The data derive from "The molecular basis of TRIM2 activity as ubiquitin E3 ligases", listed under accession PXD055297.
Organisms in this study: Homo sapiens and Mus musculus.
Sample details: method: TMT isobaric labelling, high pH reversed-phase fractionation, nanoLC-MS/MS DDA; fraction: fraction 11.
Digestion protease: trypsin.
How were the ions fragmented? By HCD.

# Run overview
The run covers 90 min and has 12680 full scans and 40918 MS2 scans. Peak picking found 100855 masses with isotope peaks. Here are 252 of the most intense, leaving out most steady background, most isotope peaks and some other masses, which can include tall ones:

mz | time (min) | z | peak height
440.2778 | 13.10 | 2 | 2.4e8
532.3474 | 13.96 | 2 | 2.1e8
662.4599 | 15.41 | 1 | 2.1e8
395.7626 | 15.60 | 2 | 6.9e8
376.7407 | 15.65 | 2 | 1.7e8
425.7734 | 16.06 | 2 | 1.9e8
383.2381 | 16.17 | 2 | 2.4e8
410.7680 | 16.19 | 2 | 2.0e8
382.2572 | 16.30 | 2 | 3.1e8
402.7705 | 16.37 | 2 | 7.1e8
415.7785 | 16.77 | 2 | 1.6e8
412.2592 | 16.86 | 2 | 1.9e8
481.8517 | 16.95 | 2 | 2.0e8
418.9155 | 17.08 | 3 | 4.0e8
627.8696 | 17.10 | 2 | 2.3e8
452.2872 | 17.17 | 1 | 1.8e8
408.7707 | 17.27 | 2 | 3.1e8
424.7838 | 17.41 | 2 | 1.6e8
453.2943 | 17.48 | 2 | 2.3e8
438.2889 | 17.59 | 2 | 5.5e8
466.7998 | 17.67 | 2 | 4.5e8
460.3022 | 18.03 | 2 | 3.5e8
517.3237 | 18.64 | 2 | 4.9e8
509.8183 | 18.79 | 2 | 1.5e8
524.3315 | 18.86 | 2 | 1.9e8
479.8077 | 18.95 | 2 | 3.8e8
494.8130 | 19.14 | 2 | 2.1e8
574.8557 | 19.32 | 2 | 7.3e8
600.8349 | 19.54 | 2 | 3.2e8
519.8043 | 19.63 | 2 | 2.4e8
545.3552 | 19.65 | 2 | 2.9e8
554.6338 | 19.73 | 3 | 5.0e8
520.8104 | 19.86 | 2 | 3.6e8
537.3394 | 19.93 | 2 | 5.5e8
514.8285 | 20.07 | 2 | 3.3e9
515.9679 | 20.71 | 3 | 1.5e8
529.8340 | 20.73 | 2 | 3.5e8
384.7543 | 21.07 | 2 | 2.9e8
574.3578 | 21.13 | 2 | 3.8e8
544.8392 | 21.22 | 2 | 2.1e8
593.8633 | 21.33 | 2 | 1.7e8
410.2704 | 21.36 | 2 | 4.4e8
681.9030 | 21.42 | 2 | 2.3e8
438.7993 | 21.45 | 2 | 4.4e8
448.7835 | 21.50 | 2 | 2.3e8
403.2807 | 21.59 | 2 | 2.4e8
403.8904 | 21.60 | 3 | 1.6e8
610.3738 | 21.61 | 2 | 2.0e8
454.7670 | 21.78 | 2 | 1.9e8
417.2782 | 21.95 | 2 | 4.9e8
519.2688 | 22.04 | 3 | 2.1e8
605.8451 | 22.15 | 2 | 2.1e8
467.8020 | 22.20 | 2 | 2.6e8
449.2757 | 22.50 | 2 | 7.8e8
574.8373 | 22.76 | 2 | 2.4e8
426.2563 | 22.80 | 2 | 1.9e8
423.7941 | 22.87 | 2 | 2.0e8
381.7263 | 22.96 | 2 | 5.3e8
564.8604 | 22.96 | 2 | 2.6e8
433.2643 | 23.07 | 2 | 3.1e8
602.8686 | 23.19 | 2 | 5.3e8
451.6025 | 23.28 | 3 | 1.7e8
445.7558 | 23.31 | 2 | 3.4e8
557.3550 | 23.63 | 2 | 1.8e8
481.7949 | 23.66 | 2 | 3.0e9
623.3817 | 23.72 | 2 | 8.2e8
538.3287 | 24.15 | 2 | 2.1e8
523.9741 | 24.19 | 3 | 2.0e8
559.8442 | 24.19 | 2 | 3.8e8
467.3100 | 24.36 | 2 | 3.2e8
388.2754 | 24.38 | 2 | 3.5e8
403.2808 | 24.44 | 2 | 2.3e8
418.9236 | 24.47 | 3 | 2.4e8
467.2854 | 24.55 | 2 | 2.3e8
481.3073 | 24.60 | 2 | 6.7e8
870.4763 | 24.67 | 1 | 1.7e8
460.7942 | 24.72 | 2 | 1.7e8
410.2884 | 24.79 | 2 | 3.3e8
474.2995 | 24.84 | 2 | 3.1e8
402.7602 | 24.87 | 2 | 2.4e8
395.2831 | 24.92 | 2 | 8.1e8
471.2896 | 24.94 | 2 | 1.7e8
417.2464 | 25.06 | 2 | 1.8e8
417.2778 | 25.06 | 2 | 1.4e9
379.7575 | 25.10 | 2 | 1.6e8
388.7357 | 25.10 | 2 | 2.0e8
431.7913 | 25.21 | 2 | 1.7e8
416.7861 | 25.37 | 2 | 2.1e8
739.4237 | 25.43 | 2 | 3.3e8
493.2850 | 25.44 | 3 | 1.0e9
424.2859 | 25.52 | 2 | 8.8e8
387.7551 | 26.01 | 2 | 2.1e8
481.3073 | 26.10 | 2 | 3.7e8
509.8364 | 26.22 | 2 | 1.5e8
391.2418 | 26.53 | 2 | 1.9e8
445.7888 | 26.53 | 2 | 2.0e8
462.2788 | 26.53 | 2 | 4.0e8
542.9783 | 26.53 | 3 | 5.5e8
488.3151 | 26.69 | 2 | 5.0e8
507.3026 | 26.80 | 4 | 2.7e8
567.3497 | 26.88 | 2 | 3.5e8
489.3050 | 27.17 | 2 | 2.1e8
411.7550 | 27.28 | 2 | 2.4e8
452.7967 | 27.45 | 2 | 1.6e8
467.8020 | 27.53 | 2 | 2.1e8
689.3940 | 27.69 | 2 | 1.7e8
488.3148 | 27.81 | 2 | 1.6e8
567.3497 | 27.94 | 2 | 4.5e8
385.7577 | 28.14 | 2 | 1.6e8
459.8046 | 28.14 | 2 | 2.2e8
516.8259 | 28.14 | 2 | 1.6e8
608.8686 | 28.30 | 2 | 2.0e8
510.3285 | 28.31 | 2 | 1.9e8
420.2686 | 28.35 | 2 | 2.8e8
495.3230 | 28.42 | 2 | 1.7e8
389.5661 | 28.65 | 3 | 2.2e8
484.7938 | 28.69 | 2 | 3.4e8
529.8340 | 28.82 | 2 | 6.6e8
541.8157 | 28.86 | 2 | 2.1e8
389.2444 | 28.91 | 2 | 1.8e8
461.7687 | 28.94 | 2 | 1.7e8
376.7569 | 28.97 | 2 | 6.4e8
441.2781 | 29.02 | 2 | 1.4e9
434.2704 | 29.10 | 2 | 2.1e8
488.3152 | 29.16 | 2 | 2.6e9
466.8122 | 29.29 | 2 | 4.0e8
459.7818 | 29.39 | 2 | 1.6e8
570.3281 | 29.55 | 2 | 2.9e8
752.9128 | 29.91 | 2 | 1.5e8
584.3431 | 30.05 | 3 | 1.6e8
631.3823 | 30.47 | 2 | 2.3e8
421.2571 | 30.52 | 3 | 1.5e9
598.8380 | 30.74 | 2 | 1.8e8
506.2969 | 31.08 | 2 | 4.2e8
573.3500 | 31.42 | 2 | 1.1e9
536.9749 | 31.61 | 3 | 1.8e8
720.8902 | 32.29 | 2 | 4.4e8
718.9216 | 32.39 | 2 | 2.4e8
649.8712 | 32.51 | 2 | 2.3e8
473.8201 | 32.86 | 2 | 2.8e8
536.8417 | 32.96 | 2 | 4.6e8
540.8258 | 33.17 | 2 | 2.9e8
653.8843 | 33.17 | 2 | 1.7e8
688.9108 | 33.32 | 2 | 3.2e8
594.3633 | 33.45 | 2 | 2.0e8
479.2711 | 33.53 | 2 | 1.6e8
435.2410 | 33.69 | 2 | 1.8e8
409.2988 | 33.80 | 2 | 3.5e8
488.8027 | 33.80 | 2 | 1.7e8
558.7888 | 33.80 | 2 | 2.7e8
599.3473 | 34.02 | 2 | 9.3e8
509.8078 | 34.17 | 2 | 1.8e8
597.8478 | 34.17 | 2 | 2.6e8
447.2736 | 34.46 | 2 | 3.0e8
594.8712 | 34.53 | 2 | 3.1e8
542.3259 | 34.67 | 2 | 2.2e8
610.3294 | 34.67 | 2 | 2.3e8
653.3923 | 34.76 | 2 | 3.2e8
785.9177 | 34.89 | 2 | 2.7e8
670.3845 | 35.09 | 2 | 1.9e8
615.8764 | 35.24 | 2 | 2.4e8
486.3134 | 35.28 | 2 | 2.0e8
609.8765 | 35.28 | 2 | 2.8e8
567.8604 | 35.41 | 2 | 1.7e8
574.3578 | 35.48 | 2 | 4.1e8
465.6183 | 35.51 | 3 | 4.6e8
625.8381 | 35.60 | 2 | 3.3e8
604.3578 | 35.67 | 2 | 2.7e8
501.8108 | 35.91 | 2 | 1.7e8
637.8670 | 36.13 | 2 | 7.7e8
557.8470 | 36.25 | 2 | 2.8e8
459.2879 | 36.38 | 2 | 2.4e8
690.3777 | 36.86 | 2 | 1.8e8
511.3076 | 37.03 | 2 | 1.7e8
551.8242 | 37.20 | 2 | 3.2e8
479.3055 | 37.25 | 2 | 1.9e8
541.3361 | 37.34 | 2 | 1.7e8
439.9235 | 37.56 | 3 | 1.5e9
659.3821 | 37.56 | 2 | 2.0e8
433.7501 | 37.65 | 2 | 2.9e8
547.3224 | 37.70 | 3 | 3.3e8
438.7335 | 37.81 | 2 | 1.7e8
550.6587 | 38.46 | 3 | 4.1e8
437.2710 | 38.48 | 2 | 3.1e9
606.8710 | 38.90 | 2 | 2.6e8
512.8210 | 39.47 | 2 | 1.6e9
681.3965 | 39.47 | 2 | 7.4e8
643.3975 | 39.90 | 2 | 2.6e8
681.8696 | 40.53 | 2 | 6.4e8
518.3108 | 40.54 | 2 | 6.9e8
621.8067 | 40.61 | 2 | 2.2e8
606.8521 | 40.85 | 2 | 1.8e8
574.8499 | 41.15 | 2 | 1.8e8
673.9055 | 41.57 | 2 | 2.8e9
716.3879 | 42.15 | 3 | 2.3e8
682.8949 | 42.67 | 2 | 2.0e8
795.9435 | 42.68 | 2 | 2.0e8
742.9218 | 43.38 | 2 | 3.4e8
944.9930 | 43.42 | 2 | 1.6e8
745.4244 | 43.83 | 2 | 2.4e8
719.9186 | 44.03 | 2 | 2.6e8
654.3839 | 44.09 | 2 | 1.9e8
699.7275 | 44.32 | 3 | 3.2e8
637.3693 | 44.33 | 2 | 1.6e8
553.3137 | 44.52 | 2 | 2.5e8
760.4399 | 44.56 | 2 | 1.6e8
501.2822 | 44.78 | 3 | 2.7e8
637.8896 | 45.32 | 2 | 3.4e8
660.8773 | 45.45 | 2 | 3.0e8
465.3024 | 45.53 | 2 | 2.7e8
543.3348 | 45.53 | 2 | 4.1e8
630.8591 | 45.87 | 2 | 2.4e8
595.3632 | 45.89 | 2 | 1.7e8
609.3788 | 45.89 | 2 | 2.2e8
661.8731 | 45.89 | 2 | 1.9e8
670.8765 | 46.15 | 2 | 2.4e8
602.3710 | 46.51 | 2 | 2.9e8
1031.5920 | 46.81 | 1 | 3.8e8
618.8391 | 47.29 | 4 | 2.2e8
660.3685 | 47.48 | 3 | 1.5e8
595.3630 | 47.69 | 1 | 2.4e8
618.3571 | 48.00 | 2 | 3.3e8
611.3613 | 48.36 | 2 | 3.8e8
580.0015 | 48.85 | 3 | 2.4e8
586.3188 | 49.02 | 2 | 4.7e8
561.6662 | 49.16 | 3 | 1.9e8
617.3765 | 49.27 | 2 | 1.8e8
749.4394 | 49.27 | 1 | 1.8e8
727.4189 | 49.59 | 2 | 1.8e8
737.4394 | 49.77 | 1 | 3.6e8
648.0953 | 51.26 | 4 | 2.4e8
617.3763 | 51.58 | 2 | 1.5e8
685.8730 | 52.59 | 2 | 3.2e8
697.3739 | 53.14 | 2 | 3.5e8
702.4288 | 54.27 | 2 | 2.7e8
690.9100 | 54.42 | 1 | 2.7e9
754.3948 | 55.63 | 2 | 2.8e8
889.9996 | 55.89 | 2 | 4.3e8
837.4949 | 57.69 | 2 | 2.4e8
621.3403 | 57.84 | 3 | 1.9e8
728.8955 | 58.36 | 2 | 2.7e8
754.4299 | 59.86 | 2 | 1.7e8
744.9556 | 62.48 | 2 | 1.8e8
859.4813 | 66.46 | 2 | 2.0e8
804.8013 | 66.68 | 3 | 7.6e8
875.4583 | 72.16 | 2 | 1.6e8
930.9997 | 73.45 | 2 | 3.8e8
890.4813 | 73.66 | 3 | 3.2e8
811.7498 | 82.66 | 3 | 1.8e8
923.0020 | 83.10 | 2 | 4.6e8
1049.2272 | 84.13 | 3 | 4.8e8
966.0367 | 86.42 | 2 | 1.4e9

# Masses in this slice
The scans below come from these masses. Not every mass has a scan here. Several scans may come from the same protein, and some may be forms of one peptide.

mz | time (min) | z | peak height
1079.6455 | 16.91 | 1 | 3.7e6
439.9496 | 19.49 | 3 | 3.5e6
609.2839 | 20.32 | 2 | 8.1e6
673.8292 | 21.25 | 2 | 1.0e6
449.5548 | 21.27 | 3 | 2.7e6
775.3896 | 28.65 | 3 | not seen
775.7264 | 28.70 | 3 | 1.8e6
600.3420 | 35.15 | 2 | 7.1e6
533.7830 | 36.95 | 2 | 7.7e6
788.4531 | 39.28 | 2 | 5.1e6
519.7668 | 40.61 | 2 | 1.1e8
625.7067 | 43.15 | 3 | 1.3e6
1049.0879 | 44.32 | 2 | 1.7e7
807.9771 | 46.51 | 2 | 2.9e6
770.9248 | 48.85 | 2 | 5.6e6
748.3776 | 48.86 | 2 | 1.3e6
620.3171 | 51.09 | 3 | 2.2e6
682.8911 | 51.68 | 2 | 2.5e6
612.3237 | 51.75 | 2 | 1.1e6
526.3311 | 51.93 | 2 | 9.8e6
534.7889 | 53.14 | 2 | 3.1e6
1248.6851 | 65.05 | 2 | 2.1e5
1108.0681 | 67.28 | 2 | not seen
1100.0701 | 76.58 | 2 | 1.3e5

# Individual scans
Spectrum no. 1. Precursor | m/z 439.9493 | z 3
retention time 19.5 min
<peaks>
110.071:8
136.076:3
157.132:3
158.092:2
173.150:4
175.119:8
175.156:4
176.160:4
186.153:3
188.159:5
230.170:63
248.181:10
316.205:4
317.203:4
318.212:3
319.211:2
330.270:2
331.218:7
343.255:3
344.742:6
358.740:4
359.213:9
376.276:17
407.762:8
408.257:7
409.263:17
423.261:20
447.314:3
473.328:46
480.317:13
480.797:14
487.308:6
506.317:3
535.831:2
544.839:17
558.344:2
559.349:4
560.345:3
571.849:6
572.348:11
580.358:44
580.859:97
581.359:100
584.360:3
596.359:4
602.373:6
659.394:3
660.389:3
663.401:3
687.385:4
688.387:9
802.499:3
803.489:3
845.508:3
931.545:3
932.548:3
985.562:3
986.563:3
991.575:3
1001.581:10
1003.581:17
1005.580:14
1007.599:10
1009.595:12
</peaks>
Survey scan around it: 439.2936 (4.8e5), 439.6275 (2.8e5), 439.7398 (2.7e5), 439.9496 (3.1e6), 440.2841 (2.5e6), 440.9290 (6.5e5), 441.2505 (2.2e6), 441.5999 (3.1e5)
Peaks accounted for: whole tag (230.170) | y2 (473.328) | b6^2 (423.261) | y5^2 (409.263) | y1 (376.276) | b4 (602.373) | y4^2 (358.740) | b1 (317.203) | b4-18 (584.360) | b6 (845.508)
Interpretation: (tmt)-SLATSRPK(tmt) (90%)

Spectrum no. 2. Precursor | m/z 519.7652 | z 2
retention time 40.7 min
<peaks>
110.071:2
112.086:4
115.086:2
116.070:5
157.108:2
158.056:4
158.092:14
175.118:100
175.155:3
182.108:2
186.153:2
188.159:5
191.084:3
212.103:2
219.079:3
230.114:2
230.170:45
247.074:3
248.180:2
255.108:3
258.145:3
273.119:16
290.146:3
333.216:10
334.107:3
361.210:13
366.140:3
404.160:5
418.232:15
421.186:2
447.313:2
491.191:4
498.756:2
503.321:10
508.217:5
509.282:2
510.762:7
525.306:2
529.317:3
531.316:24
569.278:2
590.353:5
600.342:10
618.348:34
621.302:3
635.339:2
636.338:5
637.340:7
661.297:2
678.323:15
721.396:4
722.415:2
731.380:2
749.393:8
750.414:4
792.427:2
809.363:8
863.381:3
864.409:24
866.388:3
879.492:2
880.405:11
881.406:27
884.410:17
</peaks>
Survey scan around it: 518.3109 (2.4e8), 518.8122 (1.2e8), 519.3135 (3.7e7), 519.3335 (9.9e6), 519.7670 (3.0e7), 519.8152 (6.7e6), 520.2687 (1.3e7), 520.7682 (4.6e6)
Peaks accounted for: y1 (175.118) | whole tag (230.170) | b4 (618.348) | b3 (531.316) | b6 (864.409) | y2-17 (273.119) | b2 (418.232) | y6 (678.323) | y1-17 (158.092) | b1 (361.210) | b4-18 (600.342) | a3 (503.321) | a1 (333.216) | b5 (749.393) | parent-18^2 (510.762) | y4 (508.217) | y3-17 (404.160) | a4 (590.353) | a5 (721.396) | immonium R-17 (112.086) | y4-17 (491.191) | internal-SMD (334.107) | y2 (290.146) | internal-SM (219.079) | internal-GLS (258.145) | internal-MD (247.074) | internal-SM-28 (191.084) | y5 (621.302) | y3 (421.186) | b5-18 (731.380) | y6-17 (661.297) | y1-18 (157.108)
Interpretation: (tmt)-MGLSMDR (99%)

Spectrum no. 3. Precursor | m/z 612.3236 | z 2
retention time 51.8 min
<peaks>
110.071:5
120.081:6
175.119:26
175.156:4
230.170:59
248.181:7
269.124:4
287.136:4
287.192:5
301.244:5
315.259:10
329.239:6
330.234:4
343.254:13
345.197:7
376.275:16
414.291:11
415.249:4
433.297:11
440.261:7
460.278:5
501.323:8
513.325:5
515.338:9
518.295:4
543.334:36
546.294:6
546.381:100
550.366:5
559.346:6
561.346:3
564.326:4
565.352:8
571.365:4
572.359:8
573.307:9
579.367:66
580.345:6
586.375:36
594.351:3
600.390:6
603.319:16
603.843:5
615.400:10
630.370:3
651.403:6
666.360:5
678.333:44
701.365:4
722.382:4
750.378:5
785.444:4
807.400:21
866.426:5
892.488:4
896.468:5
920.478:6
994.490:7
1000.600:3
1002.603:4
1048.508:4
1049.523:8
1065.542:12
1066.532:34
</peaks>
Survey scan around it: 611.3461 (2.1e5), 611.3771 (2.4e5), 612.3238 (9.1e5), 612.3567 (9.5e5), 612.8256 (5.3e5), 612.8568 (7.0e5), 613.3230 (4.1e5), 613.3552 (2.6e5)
Peaks accounted for: whole tag (230.170) | y1 (175.119) | b7 (807.400) | b5 (603.319) | b9 (1049.523) | immonium F (120.081) | b8 (920.478) | b4 (546.294) | b1 (287.192) | b6 (750.378) | y8 (866.426) | a8 (892.488) | a2 (330.234) | a6 (722.382) | a4 (518.295) | b3 (415.249) | y2-17 (287.136)
Interpretation: (tmt)-GAGMGFGLER (90%)

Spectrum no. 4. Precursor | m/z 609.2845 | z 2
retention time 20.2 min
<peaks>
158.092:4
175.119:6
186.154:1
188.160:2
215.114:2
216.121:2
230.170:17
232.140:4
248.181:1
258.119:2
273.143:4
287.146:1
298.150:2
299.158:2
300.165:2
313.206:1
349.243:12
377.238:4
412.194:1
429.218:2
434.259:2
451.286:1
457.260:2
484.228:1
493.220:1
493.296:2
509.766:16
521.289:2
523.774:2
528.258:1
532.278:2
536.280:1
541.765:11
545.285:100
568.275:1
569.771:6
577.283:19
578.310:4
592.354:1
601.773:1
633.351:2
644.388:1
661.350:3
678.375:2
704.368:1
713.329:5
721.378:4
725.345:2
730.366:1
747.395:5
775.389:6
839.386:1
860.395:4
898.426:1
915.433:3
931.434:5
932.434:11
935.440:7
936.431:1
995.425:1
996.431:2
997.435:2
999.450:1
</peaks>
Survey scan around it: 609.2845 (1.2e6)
Peaks accounted for: parent-64^2 (577.283) | whole tag (230.170) | a1 (349.243) | b6-64 (775.389) | y1 (175.119) | b1 (377.238) | y2 (232.140) | b4 (578.310) | y1-17 (158.092) | b5-64 (661.350) | b3 (521.289) | b2 (434.259) | a3 (493.296) | b5 (725.345) | y2-17 (215.114) | y4-64 (429.218) | b6 (839.386) | y4 (493.220)
Interpretation: (tmt)-FGSGM(ox)NM(ox)GR (90%)

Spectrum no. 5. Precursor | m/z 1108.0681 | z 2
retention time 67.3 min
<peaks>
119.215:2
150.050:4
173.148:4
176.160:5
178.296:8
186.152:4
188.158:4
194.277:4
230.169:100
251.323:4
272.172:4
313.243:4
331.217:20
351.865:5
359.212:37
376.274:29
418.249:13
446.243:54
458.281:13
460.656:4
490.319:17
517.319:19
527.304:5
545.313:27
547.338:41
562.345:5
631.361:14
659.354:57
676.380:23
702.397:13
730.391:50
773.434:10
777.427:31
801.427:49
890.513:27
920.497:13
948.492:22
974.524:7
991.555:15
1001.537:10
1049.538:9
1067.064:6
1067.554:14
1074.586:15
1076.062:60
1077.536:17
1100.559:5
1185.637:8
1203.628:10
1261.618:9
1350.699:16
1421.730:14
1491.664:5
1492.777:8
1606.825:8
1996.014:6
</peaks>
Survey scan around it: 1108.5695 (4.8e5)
Peaks accounted for: whole tag (230.169) | parent-64^2 (1076.062) | b4 (659.354) | b2 (446.243) | b5 (730.391) | b6 (801.427) | y3 (547.338) | b1 (359.212) | y5 (777.427) | y1 (376.274) | y6 (890.513) | b3 (545.313) | y4 (676.380) | b7 (948.492) | a1 (331.217) | a3 (517.319) | y2 (490.319) | b8 (1077.536) | y10-64 (1350.699) | y7 (991.555) | a4 (631.361) | a2 (418.249) | a5 (702.397) | a7 (920.497) | a6 (773.434) | a8 (1049.538) | b10-64 (1261.618) | y13-64 (1606.825) | y12-64 (1492.777) | y7-17 (974.524) | b3-18 (527.304)
Interpretation: (tmt)-ESVNAAFEM(ox)TLTEGNK(tmt) (99%)

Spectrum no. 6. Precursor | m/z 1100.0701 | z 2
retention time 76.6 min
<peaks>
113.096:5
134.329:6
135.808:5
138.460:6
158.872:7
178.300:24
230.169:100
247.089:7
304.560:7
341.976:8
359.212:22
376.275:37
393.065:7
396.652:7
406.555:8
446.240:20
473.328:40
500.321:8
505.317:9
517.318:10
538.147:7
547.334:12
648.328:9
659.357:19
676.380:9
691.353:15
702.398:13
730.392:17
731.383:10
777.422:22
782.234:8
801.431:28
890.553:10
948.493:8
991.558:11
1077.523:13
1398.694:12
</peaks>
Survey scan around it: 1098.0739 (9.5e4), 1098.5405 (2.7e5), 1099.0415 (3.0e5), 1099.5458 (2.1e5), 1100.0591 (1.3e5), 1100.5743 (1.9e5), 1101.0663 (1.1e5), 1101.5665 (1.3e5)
Against scan 5, the neutral mass is about 16.00 Da lighter. Recurring here: scan 5's b6, b7, b8, y1, y3, y4, y5 and y7.
Peaks accounted for: whole tag (230.169) | y1 (376.275) | b6 (801.431) | y5 (777.422) | b1 (359.212) | b2 (446.240) | b4 (659.357) | b5 (730.392) | y10-17^2 (691.353) | a5 (702.398) | b8 (1077.523) | y3 (547.334) | y10 (1398.694) | y7 (991.558) | a3 (517.318) | y4 (676.380) | b7 (948.493)
Interpretation: (tmt)-ESVNAAFEMTLTEGNK(tmt) (99%)

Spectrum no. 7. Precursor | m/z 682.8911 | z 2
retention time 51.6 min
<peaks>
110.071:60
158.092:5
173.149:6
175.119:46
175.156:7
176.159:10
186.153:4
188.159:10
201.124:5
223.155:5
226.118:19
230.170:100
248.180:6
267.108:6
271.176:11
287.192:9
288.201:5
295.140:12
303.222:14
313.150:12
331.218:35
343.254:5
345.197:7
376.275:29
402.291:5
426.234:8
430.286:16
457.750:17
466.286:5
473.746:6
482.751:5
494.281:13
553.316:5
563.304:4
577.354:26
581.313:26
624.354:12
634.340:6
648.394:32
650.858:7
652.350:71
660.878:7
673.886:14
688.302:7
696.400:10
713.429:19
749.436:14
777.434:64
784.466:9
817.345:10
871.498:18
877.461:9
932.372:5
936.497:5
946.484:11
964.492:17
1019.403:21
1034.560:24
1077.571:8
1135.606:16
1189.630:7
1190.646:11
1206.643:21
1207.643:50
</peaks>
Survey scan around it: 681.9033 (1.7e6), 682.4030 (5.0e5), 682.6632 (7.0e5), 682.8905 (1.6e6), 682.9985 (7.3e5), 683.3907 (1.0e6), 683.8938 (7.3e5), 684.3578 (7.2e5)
Peaks accounted for: whole tag (230.170) | b4 (652.350) | y1 (175.119) | b1 (331.218) | b3 (581.313) | y9 (1034.560) | y6 (713.429) | y8 (871.498) | b7 (964.492) | parent-18^2 (673.886) | a1 (303.222) | b2 (494.281) | internal-PQS-18 (295.140) | internal-PQS (313.150) | a4 (624.354) | b7-18 (946.484) | y2-17 (271.176) | y6-17 (696.400) | y7 (784.466) | b6 (877.461) | b8 (1077.571) | internal-PQSL (426.234) | b4-18 (634.340) | y1-17 (158.092) | a7 (936.497) | y2 (288.201) | a3 (553.316) | a2 (466.286) | b3-18 (563.304)
Interpretation: (tmt)-TYSAPQSLLR (99%)

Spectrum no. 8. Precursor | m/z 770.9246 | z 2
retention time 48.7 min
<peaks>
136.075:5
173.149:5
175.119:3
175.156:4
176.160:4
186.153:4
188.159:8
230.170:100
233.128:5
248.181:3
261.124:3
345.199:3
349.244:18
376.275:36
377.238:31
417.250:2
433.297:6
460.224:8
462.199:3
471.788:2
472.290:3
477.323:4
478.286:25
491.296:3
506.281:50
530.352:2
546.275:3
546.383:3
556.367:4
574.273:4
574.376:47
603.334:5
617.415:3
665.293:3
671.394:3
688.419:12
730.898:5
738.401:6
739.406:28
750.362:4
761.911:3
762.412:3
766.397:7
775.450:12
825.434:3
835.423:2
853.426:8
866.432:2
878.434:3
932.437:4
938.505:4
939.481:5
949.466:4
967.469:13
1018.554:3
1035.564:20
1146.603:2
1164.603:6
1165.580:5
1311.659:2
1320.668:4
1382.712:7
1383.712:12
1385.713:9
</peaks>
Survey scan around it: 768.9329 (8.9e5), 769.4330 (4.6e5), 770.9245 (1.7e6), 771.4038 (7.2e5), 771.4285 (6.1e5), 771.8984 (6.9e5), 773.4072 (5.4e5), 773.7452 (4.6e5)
Peaks accounted for: whole tag (230.170) | b2 (506.281) | y3 (574.376) | y1 (376.275) | b1 (377.238) | a2 (478.286) | y7 (1035.564) | a1 (349.244) | b6 (967.469) | y5 (775.450) | y4 (688.419) | b5 (853.426) | b4 (766.397) | a4 (738.401) | y8 (1164.603) | b8 (1165.580) | b3 (603.334) | immonium Y (136.075) | internal-PY-28 (233.128) | a6 (939.481) | y2 (477.323) | y3-18 (556.367) | b6-18 (949.466) | parent-17^2 (762.412) | y4-17 (671.394) | internal-PY (261.124) | a5 (825.434) | internal-PYSN (462.199) | parent-18^2 (761.911) | y8-18 (1146.603) | b5-18 (835.423)
Interpretation: (tmt)-FEPYSNPTK(tmt) (99%)

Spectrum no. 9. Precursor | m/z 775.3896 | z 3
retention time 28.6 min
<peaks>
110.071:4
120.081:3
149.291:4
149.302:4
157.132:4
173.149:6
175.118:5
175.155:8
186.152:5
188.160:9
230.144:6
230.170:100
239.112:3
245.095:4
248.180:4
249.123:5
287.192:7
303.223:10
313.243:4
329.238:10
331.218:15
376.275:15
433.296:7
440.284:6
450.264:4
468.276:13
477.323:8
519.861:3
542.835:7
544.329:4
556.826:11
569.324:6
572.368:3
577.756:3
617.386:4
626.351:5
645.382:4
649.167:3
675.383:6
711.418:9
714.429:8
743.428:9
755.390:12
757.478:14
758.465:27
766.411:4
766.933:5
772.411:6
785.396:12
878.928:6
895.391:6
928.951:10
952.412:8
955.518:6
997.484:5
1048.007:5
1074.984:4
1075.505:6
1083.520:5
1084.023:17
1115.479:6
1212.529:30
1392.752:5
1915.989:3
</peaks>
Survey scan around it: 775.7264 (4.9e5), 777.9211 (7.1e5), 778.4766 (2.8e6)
Peaks accounted for: whole tag (230.170) | y9 (1212.529) | b1 (331.218) | b2 (468.276) | b5 (755.390) | y10^2 (785.396) | b6^2 (556.826) | a1 (303.223) | y13^2 (928.951) | y7 (952.412) | a2 (440.284) | b14^2 (1075.505) | b3 (569.324) | y8 (1115.479) | y1 (175.118) | y14^2 (997.484) | b4 (626.351) | b2-18 (450.264) | internal-GEK(tmt) (544.329) | internal-TGEK(tmt) (645.382) | immonium H (110.071)
Interpretation: (tmt)-THTGEK(tmt)PYTC(cam)LEC(cam)NR (99%)

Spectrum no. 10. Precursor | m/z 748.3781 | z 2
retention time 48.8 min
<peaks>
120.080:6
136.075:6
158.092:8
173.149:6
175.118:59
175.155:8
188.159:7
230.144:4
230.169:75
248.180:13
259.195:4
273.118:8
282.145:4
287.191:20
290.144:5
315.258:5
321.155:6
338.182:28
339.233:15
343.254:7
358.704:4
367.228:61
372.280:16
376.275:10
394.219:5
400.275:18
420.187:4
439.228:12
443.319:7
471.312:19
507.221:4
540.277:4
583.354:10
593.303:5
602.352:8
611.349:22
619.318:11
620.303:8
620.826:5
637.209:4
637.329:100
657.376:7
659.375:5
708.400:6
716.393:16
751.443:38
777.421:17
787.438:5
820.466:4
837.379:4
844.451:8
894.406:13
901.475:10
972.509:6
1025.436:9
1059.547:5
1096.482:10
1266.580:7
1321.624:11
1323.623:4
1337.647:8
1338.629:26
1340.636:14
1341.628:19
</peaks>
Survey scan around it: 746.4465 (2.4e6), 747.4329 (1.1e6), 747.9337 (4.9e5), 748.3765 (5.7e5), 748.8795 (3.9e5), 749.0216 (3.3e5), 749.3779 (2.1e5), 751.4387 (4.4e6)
Peaks accounted for: whole tag (230.169) | y1 (175.118) | b1 (287.191) | b3 (471.312) | b2 (400.275) | a2 (372.280) | b6 (716.393) | y10 (894.406) | b13 (1321.624) | b9 (901.475) | y12 (1096.482) | y11 (1025.436) | b8 (844.451) | b4 (602.352) | y2-17 (273.118) | y1-17 (158.092) | a3 (443.319) | b10 (972.509) | immonium F (120.080) | b7 (787.438) | b5 (659.375) | y2 (290.144) | b11 (1059.547) | y4-17 (507.221) | a1 (259.195) | y9 (837.379) | y3-17 (420.187)
Interpretation: (tmt)-GLAMGGAGGASFDR (99%)

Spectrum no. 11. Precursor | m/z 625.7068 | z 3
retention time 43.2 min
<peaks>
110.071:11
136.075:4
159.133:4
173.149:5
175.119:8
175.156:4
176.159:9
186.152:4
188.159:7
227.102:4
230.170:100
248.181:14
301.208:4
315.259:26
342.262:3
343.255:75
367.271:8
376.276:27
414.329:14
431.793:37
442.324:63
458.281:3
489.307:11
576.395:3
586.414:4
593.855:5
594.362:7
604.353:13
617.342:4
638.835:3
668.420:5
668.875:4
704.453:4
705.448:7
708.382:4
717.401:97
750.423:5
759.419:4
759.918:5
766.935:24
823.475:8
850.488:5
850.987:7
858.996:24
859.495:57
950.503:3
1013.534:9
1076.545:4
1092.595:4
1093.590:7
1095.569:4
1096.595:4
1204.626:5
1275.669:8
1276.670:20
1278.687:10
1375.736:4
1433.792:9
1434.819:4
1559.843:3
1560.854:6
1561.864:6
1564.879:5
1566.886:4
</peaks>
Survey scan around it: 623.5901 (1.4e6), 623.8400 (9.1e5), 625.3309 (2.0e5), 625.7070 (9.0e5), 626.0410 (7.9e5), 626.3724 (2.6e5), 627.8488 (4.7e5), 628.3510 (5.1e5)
Peaks accounted for: whole tag (230.170) | y8^2 (717.401) | b1 (343.255) | b2 (442.324) | y3^2 (431.793) | y1 (376.276) | a1 (315.259) | y9^2 (766.935) | a2 (414.329) | y6^2 (604.353) | y4^2 (489.307) | b7 (1013.534) | y8 (1433.792) | y2^2 (367.271) | b4 (668.420) | b9^2 (750.423) | y7^2 (668.875) | internal-PE (227.102)
Interpretation: (tmt)-LVPETEDEK(tmt)K(tmt) (99%)

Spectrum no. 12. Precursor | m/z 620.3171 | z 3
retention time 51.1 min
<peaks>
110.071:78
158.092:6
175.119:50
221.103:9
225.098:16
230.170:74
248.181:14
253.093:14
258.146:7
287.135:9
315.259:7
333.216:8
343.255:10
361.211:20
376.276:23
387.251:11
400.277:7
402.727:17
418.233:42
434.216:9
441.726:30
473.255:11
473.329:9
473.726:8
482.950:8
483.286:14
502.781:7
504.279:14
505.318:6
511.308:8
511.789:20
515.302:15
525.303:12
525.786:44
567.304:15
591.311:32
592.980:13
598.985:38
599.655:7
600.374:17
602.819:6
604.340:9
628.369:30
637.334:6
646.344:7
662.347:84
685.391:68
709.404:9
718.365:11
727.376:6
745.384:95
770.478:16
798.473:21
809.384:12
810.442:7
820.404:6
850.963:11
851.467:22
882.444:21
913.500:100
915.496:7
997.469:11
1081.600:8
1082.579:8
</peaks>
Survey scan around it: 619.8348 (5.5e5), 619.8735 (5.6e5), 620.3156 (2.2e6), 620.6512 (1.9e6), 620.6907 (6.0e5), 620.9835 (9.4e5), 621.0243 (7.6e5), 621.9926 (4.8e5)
Peaks accounted for: b7 (913.500) | y7-64 (745.384) | y6 (662.347) | immonium H (110.071) | whole tag (230.170) | b5 (685.391) | y1 (175.119) | b8^2 (525.786) | b2 (418.233) | parent-64^3 (598.985) | y5 (591.311) | y8-64^2 (441.726) | b4 (628.369) | b6 (798.473) | y8-64 (882.444) | b1 (361.211) | a4 (600.374) | a6 (770.478) | internal-DH-28 (225.098) | internal-DH (253.093) | y4 (504.279) | y7 (809.384) | y9-64 (997.469) | y2-17 (287.135) | y8^2 (473.726) | a1 (333.216) | y1-17 (158.092)
Interpretation: (tmt)-MGPLGLDHM(ox)ASSIER (99%)

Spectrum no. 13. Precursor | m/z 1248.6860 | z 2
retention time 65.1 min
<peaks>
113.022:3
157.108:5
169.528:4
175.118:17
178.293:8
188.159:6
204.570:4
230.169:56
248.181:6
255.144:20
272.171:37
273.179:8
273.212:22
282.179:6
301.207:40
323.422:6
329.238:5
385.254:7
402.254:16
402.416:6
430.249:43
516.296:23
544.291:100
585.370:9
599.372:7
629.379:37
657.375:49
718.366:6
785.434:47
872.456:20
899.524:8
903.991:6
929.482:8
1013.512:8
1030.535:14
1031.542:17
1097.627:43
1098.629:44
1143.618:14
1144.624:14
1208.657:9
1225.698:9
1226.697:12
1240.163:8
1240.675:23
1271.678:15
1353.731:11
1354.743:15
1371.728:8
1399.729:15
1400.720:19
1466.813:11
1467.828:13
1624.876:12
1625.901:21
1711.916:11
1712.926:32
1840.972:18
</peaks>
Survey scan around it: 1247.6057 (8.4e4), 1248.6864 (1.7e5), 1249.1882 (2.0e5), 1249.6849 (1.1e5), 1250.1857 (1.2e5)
Peaks accounted for: b3 (544.291) | whole tag (230.169) | b4 (657.375) | b5 (785.434) | y10 iso1 (1098.629) | y10 (1097.627) | b2 (430.249) | b1 (301.207) | a4 (629.379) | y2 (272.171) | a3 (516.296) | parent-17^2 iso1 (1240.675) | a1 (273.212) | b6 (872.456) | y2-17 (255.144) | b8 iso1 (1031.542) | y1 (175.118) | a2 (402.254) | b10 (1271.678) | b11 (1399.729) | y12 iso1 (1354.743) | b9 iso1 (1144.624) | b9 (1143.618) | b8 (1030.535) | y13 iso1 (1467.828) | y11 iso1 (1226.697) | y15 (1624.876) | y16 (1711.916) | y12 (1353.731) | y13 (1466.813) | y11-17 (1208.657) | y5 (585.370) | y11 (1225.698) | parent-17^2 (1240.163) | b8-17 (1013.512) | b7 (929.482) | y8 (899.524) | y3 (385.254) | y1-18 (157.108)
Interpretation: (tmt)-AENIQSGTLQQPTSQVSLLPR (99%)

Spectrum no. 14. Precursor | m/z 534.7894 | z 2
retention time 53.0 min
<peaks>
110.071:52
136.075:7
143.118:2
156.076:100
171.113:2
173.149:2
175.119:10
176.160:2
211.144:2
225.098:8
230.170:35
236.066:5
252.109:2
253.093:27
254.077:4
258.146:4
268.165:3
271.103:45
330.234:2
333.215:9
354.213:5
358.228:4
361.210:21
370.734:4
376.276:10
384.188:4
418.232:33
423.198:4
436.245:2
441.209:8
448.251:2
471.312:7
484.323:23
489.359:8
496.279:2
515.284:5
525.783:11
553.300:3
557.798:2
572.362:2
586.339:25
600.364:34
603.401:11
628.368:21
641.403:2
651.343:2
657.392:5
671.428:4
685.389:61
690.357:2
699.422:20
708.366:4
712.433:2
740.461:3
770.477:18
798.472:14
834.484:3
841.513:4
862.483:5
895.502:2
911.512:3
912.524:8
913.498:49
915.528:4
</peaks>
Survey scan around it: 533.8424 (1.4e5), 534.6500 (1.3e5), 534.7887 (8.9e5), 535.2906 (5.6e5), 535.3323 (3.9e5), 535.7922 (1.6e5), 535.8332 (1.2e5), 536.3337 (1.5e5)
Compared with scan 12, this peptide measures about 790.37 Da lighter. Recurring here: that scan's b1, b2, b4, b5, b6 and b7.
Peaks accounted for: y1 (156.076) | b5 (685.389) | immonium H (110.071) | b7 (913.498) | y2 (271.103) | whole tag (230.170) | b2 (418.232) | y2-18 (253.093) | b1 (361.210) | b4 (628.368) | a6 (770.477) | b6 (798.472) | parent-18^2 (525.783) | a1 (333.215) | y4 (441.209) | b3 (515.284) | a5 (657.392) | y7 (708.366) | y3 (384.188) | y4-18 (423.198) | internal-GPL (268.165) | y6 (651.343) | internal-PL (211.144) | internal-PLGLD (496.279) | y7-18 (690.357) | internal-LG-28 (143.118) | internal-LG (171.113)
Interpretation: (tmt)-MGPLGLDH (99%)

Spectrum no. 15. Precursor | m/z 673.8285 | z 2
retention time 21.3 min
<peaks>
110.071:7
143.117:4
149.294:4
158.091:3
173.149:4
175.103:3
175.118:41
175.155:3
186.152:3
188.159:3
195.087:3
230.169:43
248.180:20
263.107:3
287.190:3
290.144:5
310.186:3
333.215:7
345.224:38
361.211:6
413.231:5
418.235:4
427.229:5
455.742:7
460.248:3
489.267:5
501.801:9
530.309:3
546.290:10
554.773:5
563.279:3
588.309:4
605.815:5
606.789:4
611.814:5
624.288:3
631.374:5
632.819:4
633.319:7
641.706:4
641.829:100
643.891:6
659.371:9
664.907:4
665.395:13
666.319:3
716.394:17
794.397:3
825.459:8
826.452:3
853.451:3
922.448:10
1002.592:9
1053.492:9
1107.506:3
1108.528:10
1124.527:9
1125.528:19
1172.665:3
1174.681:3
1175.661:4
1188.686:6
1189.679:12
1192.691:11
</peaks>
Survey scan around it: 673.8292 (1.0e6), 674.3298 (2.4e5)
Peaks accounted for: parent-64^2 (641.829) | whole tag (230.169) | y1 (175.118) | b6 (716.394) | b10-64 (1108.528) | b4 (546.290) | y10-64 (922.448) | b5 (659.371) | a7 (825.459) | immonium H (110.071) | b8^2 (455.742) | a1 (333.215) | b1 (361.211) | b3 (489.267) | y2 (290.144) | b7^2 (427.229) | a5 (631.374) | b2 (418.235) | y1-17 (158.091) | b7 (853.451)
Interpretation: (tmt)-MGAGLGHGM(ox)DR (99%)

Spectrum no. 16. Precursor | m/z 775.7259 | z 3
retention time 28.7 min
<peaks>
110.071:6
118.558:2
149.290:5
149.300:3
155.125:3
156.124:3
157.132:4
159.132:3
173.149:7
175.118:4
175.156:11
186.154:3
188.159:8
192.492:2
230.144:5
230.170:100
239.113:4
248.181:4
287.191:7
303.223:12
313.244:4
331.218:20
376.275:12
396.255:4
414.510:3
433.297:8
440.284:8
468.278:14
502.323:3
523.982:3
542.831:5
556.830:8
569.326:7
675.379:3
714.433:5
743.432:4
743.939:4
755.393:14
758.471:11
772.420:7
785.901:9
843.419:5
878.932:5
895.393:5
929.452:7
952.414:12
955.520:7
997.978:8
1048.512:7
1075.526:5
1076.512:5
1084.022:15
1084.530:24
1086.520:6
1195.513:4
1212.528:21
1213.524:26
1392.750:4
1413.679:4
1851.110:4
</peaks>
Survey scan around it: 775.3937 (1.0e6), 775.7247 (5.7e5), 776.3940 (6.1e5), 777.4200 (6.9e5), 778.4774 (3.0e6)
Peaks accounted for: whole tag (230.170) | y9 iso1 (1213.524) | y9 (1212.528) | b1 (331.218) | b2 (468.278) | b5 (755.393) | a1 (303.223) | y7 (952.414) | b6^2 (556.830) | a2 (440.284) | b3 (569.326) | immonium H (110.071) | b14^2 (1075.526) | y1 (175.118)
Interpretation: (tmt)-THTGEK(tmt)PYTC(cam)LEC(cam)NR via the M+1 peak (99%)

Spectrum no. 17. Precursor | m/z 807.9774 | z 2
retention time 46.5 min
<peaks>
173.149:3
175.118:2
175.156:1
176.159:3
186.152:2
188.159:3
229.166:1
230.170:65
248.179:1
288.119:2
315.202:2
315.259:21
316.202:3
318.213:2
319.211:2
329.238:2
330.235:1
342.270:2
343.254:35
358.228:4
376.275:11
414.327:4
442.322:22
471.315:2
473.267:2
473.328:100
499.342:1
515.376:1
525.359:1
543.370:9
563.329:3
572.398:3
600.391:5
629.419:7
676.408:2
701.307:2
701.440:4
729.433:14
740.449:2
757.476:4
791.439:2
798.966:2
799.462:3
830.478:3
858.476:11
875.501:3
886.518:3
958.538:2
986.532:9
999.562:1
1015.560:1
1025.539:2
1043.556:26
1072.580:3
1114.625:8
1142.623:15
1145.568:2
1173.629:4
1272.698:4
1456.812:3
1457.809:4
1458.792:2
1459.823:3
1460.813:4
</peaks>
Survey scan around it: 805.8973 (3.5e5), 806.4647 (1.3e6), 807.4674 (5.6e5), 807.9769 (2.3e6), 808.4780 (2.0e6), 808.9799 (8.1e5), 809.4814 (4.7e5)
Peaks accounted for: y2 (473.328) | whole tag (230.170) | b1 (343.254) | a1 (315.259) | b8 (1142.623) | b5 (729.433) | y1 (376.275) | b6 (858.476) | b3 (543.370) | a5 (701.440) | y9 (1272.698) | y4 (757.476) | y7 (1072.580) | a6 (830.478) | y5 (886.518) | parent-17^2 (799.462) | parent-18^2 (798.966) | a3 (515.376) | b3-18 (525.359)
Interpretation: (tmt)-LSLEGERQPK(tmt) (55%); or (tmt)-LSLEGEQRPK(tmt) (20%); or (tmt)-LSLGEERQPK(tmt) (10%)
These differ by one swap of neighbours.

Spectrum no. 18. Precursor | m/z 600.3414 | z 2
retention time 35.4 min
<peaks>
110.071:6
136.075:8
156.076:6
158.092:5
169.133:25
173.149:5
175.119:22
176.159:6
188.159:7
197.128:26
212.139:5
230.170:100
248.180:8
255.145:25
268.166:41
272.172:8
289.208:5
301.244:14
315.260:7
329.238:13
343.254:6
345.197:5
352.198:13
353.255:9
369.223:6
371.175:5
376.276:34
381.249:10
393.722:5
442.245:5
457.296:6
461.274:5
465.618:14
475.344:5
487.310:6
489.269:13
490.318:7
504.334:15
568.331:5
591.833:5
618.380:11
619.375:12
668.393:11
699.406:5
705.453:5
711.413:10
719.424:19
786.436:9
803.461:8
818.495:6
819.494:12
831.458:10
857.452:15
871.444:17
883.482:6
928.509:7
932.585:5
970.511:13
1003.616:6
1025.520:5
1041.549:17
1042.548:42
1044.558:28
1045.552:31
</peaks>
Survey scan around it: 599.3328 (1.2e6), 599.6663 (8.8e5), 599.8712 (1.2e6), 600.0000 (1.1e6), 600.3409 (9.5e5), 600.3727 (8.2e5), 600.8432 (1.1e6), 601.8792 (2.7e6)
Peaks accounted for: whole tag (230.170) | y2-17 (255.145) | y1 (175.119) | y8 (871.444) | a1 (301.244) | b1 (329.238) | b2 (489.269) | y7 (711.413) | b5 (786.436) | y2 (272.172) | b7 (928.509) | b4 (699.406) | parent-17^2 (591.833) | y1-17 (158.092) | a2 (461.274)
Interpretation: (tmt)-VC(cam)PISAAPR (99%)

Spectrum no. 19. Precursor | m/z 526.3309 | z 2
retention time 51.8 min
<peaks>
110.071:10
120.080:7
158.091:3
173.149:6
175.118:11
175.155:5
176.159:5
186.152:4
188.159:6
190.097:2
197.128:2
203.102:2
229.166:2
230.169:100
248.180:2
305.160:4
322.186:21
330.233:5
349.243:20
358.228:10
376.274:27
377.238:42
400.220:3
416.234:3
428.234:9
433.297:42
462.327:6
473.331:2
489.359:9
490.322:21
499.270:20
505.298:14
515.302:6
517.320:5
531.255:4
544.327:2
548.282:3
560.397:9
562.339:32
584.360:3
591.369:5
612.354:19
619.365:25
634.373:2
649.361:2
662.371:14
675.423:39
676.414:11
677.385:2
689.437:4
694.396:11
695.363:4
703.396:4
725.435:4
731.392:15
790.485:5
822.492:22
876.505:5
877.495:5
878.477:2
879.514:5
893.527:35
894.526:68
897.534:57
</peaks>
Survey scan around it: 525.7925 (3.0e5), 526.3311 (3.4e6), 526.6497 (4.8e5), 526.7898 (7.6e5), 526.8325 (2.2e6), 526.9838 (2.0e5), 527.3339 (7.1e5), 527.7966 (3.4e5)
Peaks accounted for: -
Interpretation: no reliable match

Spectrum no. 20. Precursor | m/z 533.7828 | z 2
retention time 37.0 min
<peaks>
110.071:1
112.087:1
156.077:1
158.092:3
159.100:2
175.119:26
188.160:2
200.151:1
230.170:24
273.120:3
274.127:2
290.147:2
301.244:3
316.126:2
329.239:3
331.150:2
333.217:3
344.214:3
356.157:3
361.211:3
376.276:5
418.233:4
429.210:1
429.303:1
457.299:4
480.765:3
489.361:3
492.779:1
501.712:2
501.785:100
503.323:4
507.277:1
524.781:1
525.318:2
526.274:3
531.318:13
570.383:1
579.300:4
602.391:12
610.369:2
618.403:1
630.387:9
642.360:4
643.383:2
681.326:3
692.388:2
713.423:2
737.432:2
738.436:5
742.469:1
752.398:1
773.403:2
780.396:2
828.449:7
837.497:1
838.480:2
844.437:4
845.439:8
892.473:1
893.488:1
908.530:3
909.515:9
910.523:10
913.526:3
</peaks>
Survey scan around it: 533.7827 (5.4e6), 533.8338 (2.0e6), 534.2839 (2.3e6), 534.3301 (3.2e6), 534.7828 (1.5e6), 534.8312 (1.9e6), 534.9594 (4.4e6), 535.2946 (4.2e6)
Peaks accounted for: parent-64^2 (501.785) | y1 (175.119) | whole tag (230.170) | b3 (531.318) | a4 (602.391) | b4 (630.387) | b6-64 (828.449) | y6-64 (642.360) | a3 (503.323) | b2 (418.233) | y1-17 (158.092) | b1 (361.211) | a1 (333.217) | y2-17 (273.120) | b5-64 (713.423) | y2 (290.147) | immonium R-17 (112.087) | parent-18^2 (524.781)
Interpretation: (tmt)-MGLVM(ox)DR (99%)

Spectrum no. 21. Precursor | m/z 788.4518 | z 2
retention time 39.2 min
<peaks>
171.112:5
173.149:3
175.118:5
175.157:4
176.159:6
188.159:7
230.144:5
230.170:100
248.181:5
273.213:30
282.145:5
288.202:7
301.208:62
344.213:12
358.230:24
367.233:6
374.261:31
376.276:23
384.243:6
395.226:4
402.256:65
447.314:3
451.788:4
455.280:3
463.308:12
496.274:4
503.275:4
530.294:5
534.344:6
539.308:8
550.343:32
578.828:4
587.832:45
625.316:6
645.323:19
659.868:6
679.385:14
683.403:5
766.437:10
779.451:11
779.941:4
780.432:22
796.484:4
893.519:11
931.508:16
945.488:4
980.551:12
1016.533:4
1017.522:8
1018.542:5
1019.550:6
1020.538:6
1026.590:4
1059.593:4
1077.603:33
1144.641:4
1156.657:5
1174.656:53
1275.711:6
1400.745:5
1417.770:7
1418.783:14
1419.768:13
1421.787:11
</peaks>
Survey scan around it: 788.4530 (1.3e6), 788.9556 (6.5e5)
Peaks accounted for: whole tag (230.170) | b2 (402.256) | b1 (301.208) | y9 (1174.656) | y9^2 (587.832) | y8 (1077.603) | y3 (550.343) | a2 (374.261) | a1 (273.213) | y1 (376.276) | y5 (780.432) | y4 (679.385) | y2 (463.308) | y7 (980.551) | y6 (893.519) | parent-18^2 (779.451) | y8^2 (539.308) | y10 (1275.711) | b2-18 (384.243) | b5 (683.403) | internal-PPS (282.145) | y9-18 (1156.657) | y8-18^2 (530.294) | parent-17^2 (779.941) | y9-18^2 (578.828) | y8-18 (1059.593) | b6 (796.484)
Interpretation: (tmt)-ATPPSLTESSK(tmt) (99%)

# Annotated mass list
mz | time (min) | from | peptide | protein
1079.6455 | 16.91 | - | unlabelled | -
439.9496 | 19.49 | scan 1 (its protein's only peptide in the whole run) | (tmt)-SLATSRPK(tmt) | Rad54l2 (rests on one peptide)
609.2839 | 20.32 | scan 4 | (tmt)-FGSGM(ox)NM(ox)GR | Hnrnpm
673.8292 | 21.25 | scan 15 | (tmt)-MGAGLGHGM(ox)DR | Hnrnpm
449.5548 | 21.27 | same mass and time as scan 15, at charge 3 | (tmt)-MGAGLGHGM(ox)DR | Hnrnpm
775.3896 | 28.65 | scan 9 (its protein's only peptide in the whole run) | (tmt)-THTGEK(tmt)PYTC(cam)LEC(cam)NR | ZNF689 (rests on one peptide)
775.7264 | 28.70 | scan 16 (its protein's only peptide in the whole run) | (tmt)-THTGEK(tmt)PYTC(cam)LEC(cam)NR via the M+1 peak | ZNF689 (rests on one peptide)
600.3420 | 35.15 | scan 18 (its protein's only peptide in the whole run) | (tmt)-VC(cam)PISAAPR | Fgd5 (rests on one peptide)
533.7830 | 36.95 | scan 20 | (tmt)-MGLVM(ox)DR | Hnrnpm
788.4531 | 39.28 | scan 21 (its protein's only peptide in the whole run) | (tmt)-ATPPSLTESSK(tmt) | Alkbh8 (rests on one peptide)
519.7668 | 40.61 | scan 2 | (tmt)-MGLSMDR | Hnrnpm (or a close relative)
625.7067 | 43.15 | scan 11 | (tmt)-LVPETEDEK(tmt)K(tmt) | Acot7
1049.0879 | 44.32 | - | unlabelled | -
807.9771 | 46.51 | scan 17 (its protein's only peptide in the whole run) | (tmt)-LSLEGERQPK(tmt) (uncertain) | NUP214, if the peptide is right (rests on one peptide)
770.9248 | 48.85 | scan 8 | (tmt)-FEPYSNPTK(tmt) | Hnrnpm
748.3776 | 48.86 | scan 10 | (tmt)-GLAMGGAGGASFDR | Hnrnpm
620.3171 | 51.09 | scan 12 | (tmt)-MGPLGLDHM(ox)ASSIER | Hnrnpm
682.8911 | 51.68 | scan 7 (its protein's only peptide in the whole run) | (tmt)-TYSAPQSLLR | Znf865 (rests on one peptide)
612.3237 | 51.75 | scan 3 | (tmt)-GAGMGFGLER | Hnrnpm
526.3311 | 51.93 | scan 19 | unlabelled | -
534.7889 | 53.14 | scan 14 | (tmt)-MGPLGLDH | Hnrnpm
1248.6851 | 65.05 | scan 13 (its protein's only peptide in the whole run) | (tmt)-AENIQSGTLQQPTSQVSLLPR | Klhl11 (rests on one peptide)
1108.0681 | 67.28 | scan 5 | (tmt)-ESVNAAFEM(ox)TLTEGNK(tmt) | Echs1
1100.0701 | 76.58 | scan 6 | (tmt)-ESVNAAFEMTLTEGNK(tmt) | Echs1

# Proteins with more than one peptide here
- Scans 2, 3, 4, 8, 10, 12, 14, 15 and 20: 9 peptides of Heterogeneous nuclear ribonucleoprotein M (Hnrnpm, Q9D0E1). These scans cover residues 60-68, 362-370, 418-428, 436-442, 456-470, 486-495, 524-530 and 607-620 of its 729 residues. 1 of the peptides could also come from a close relative.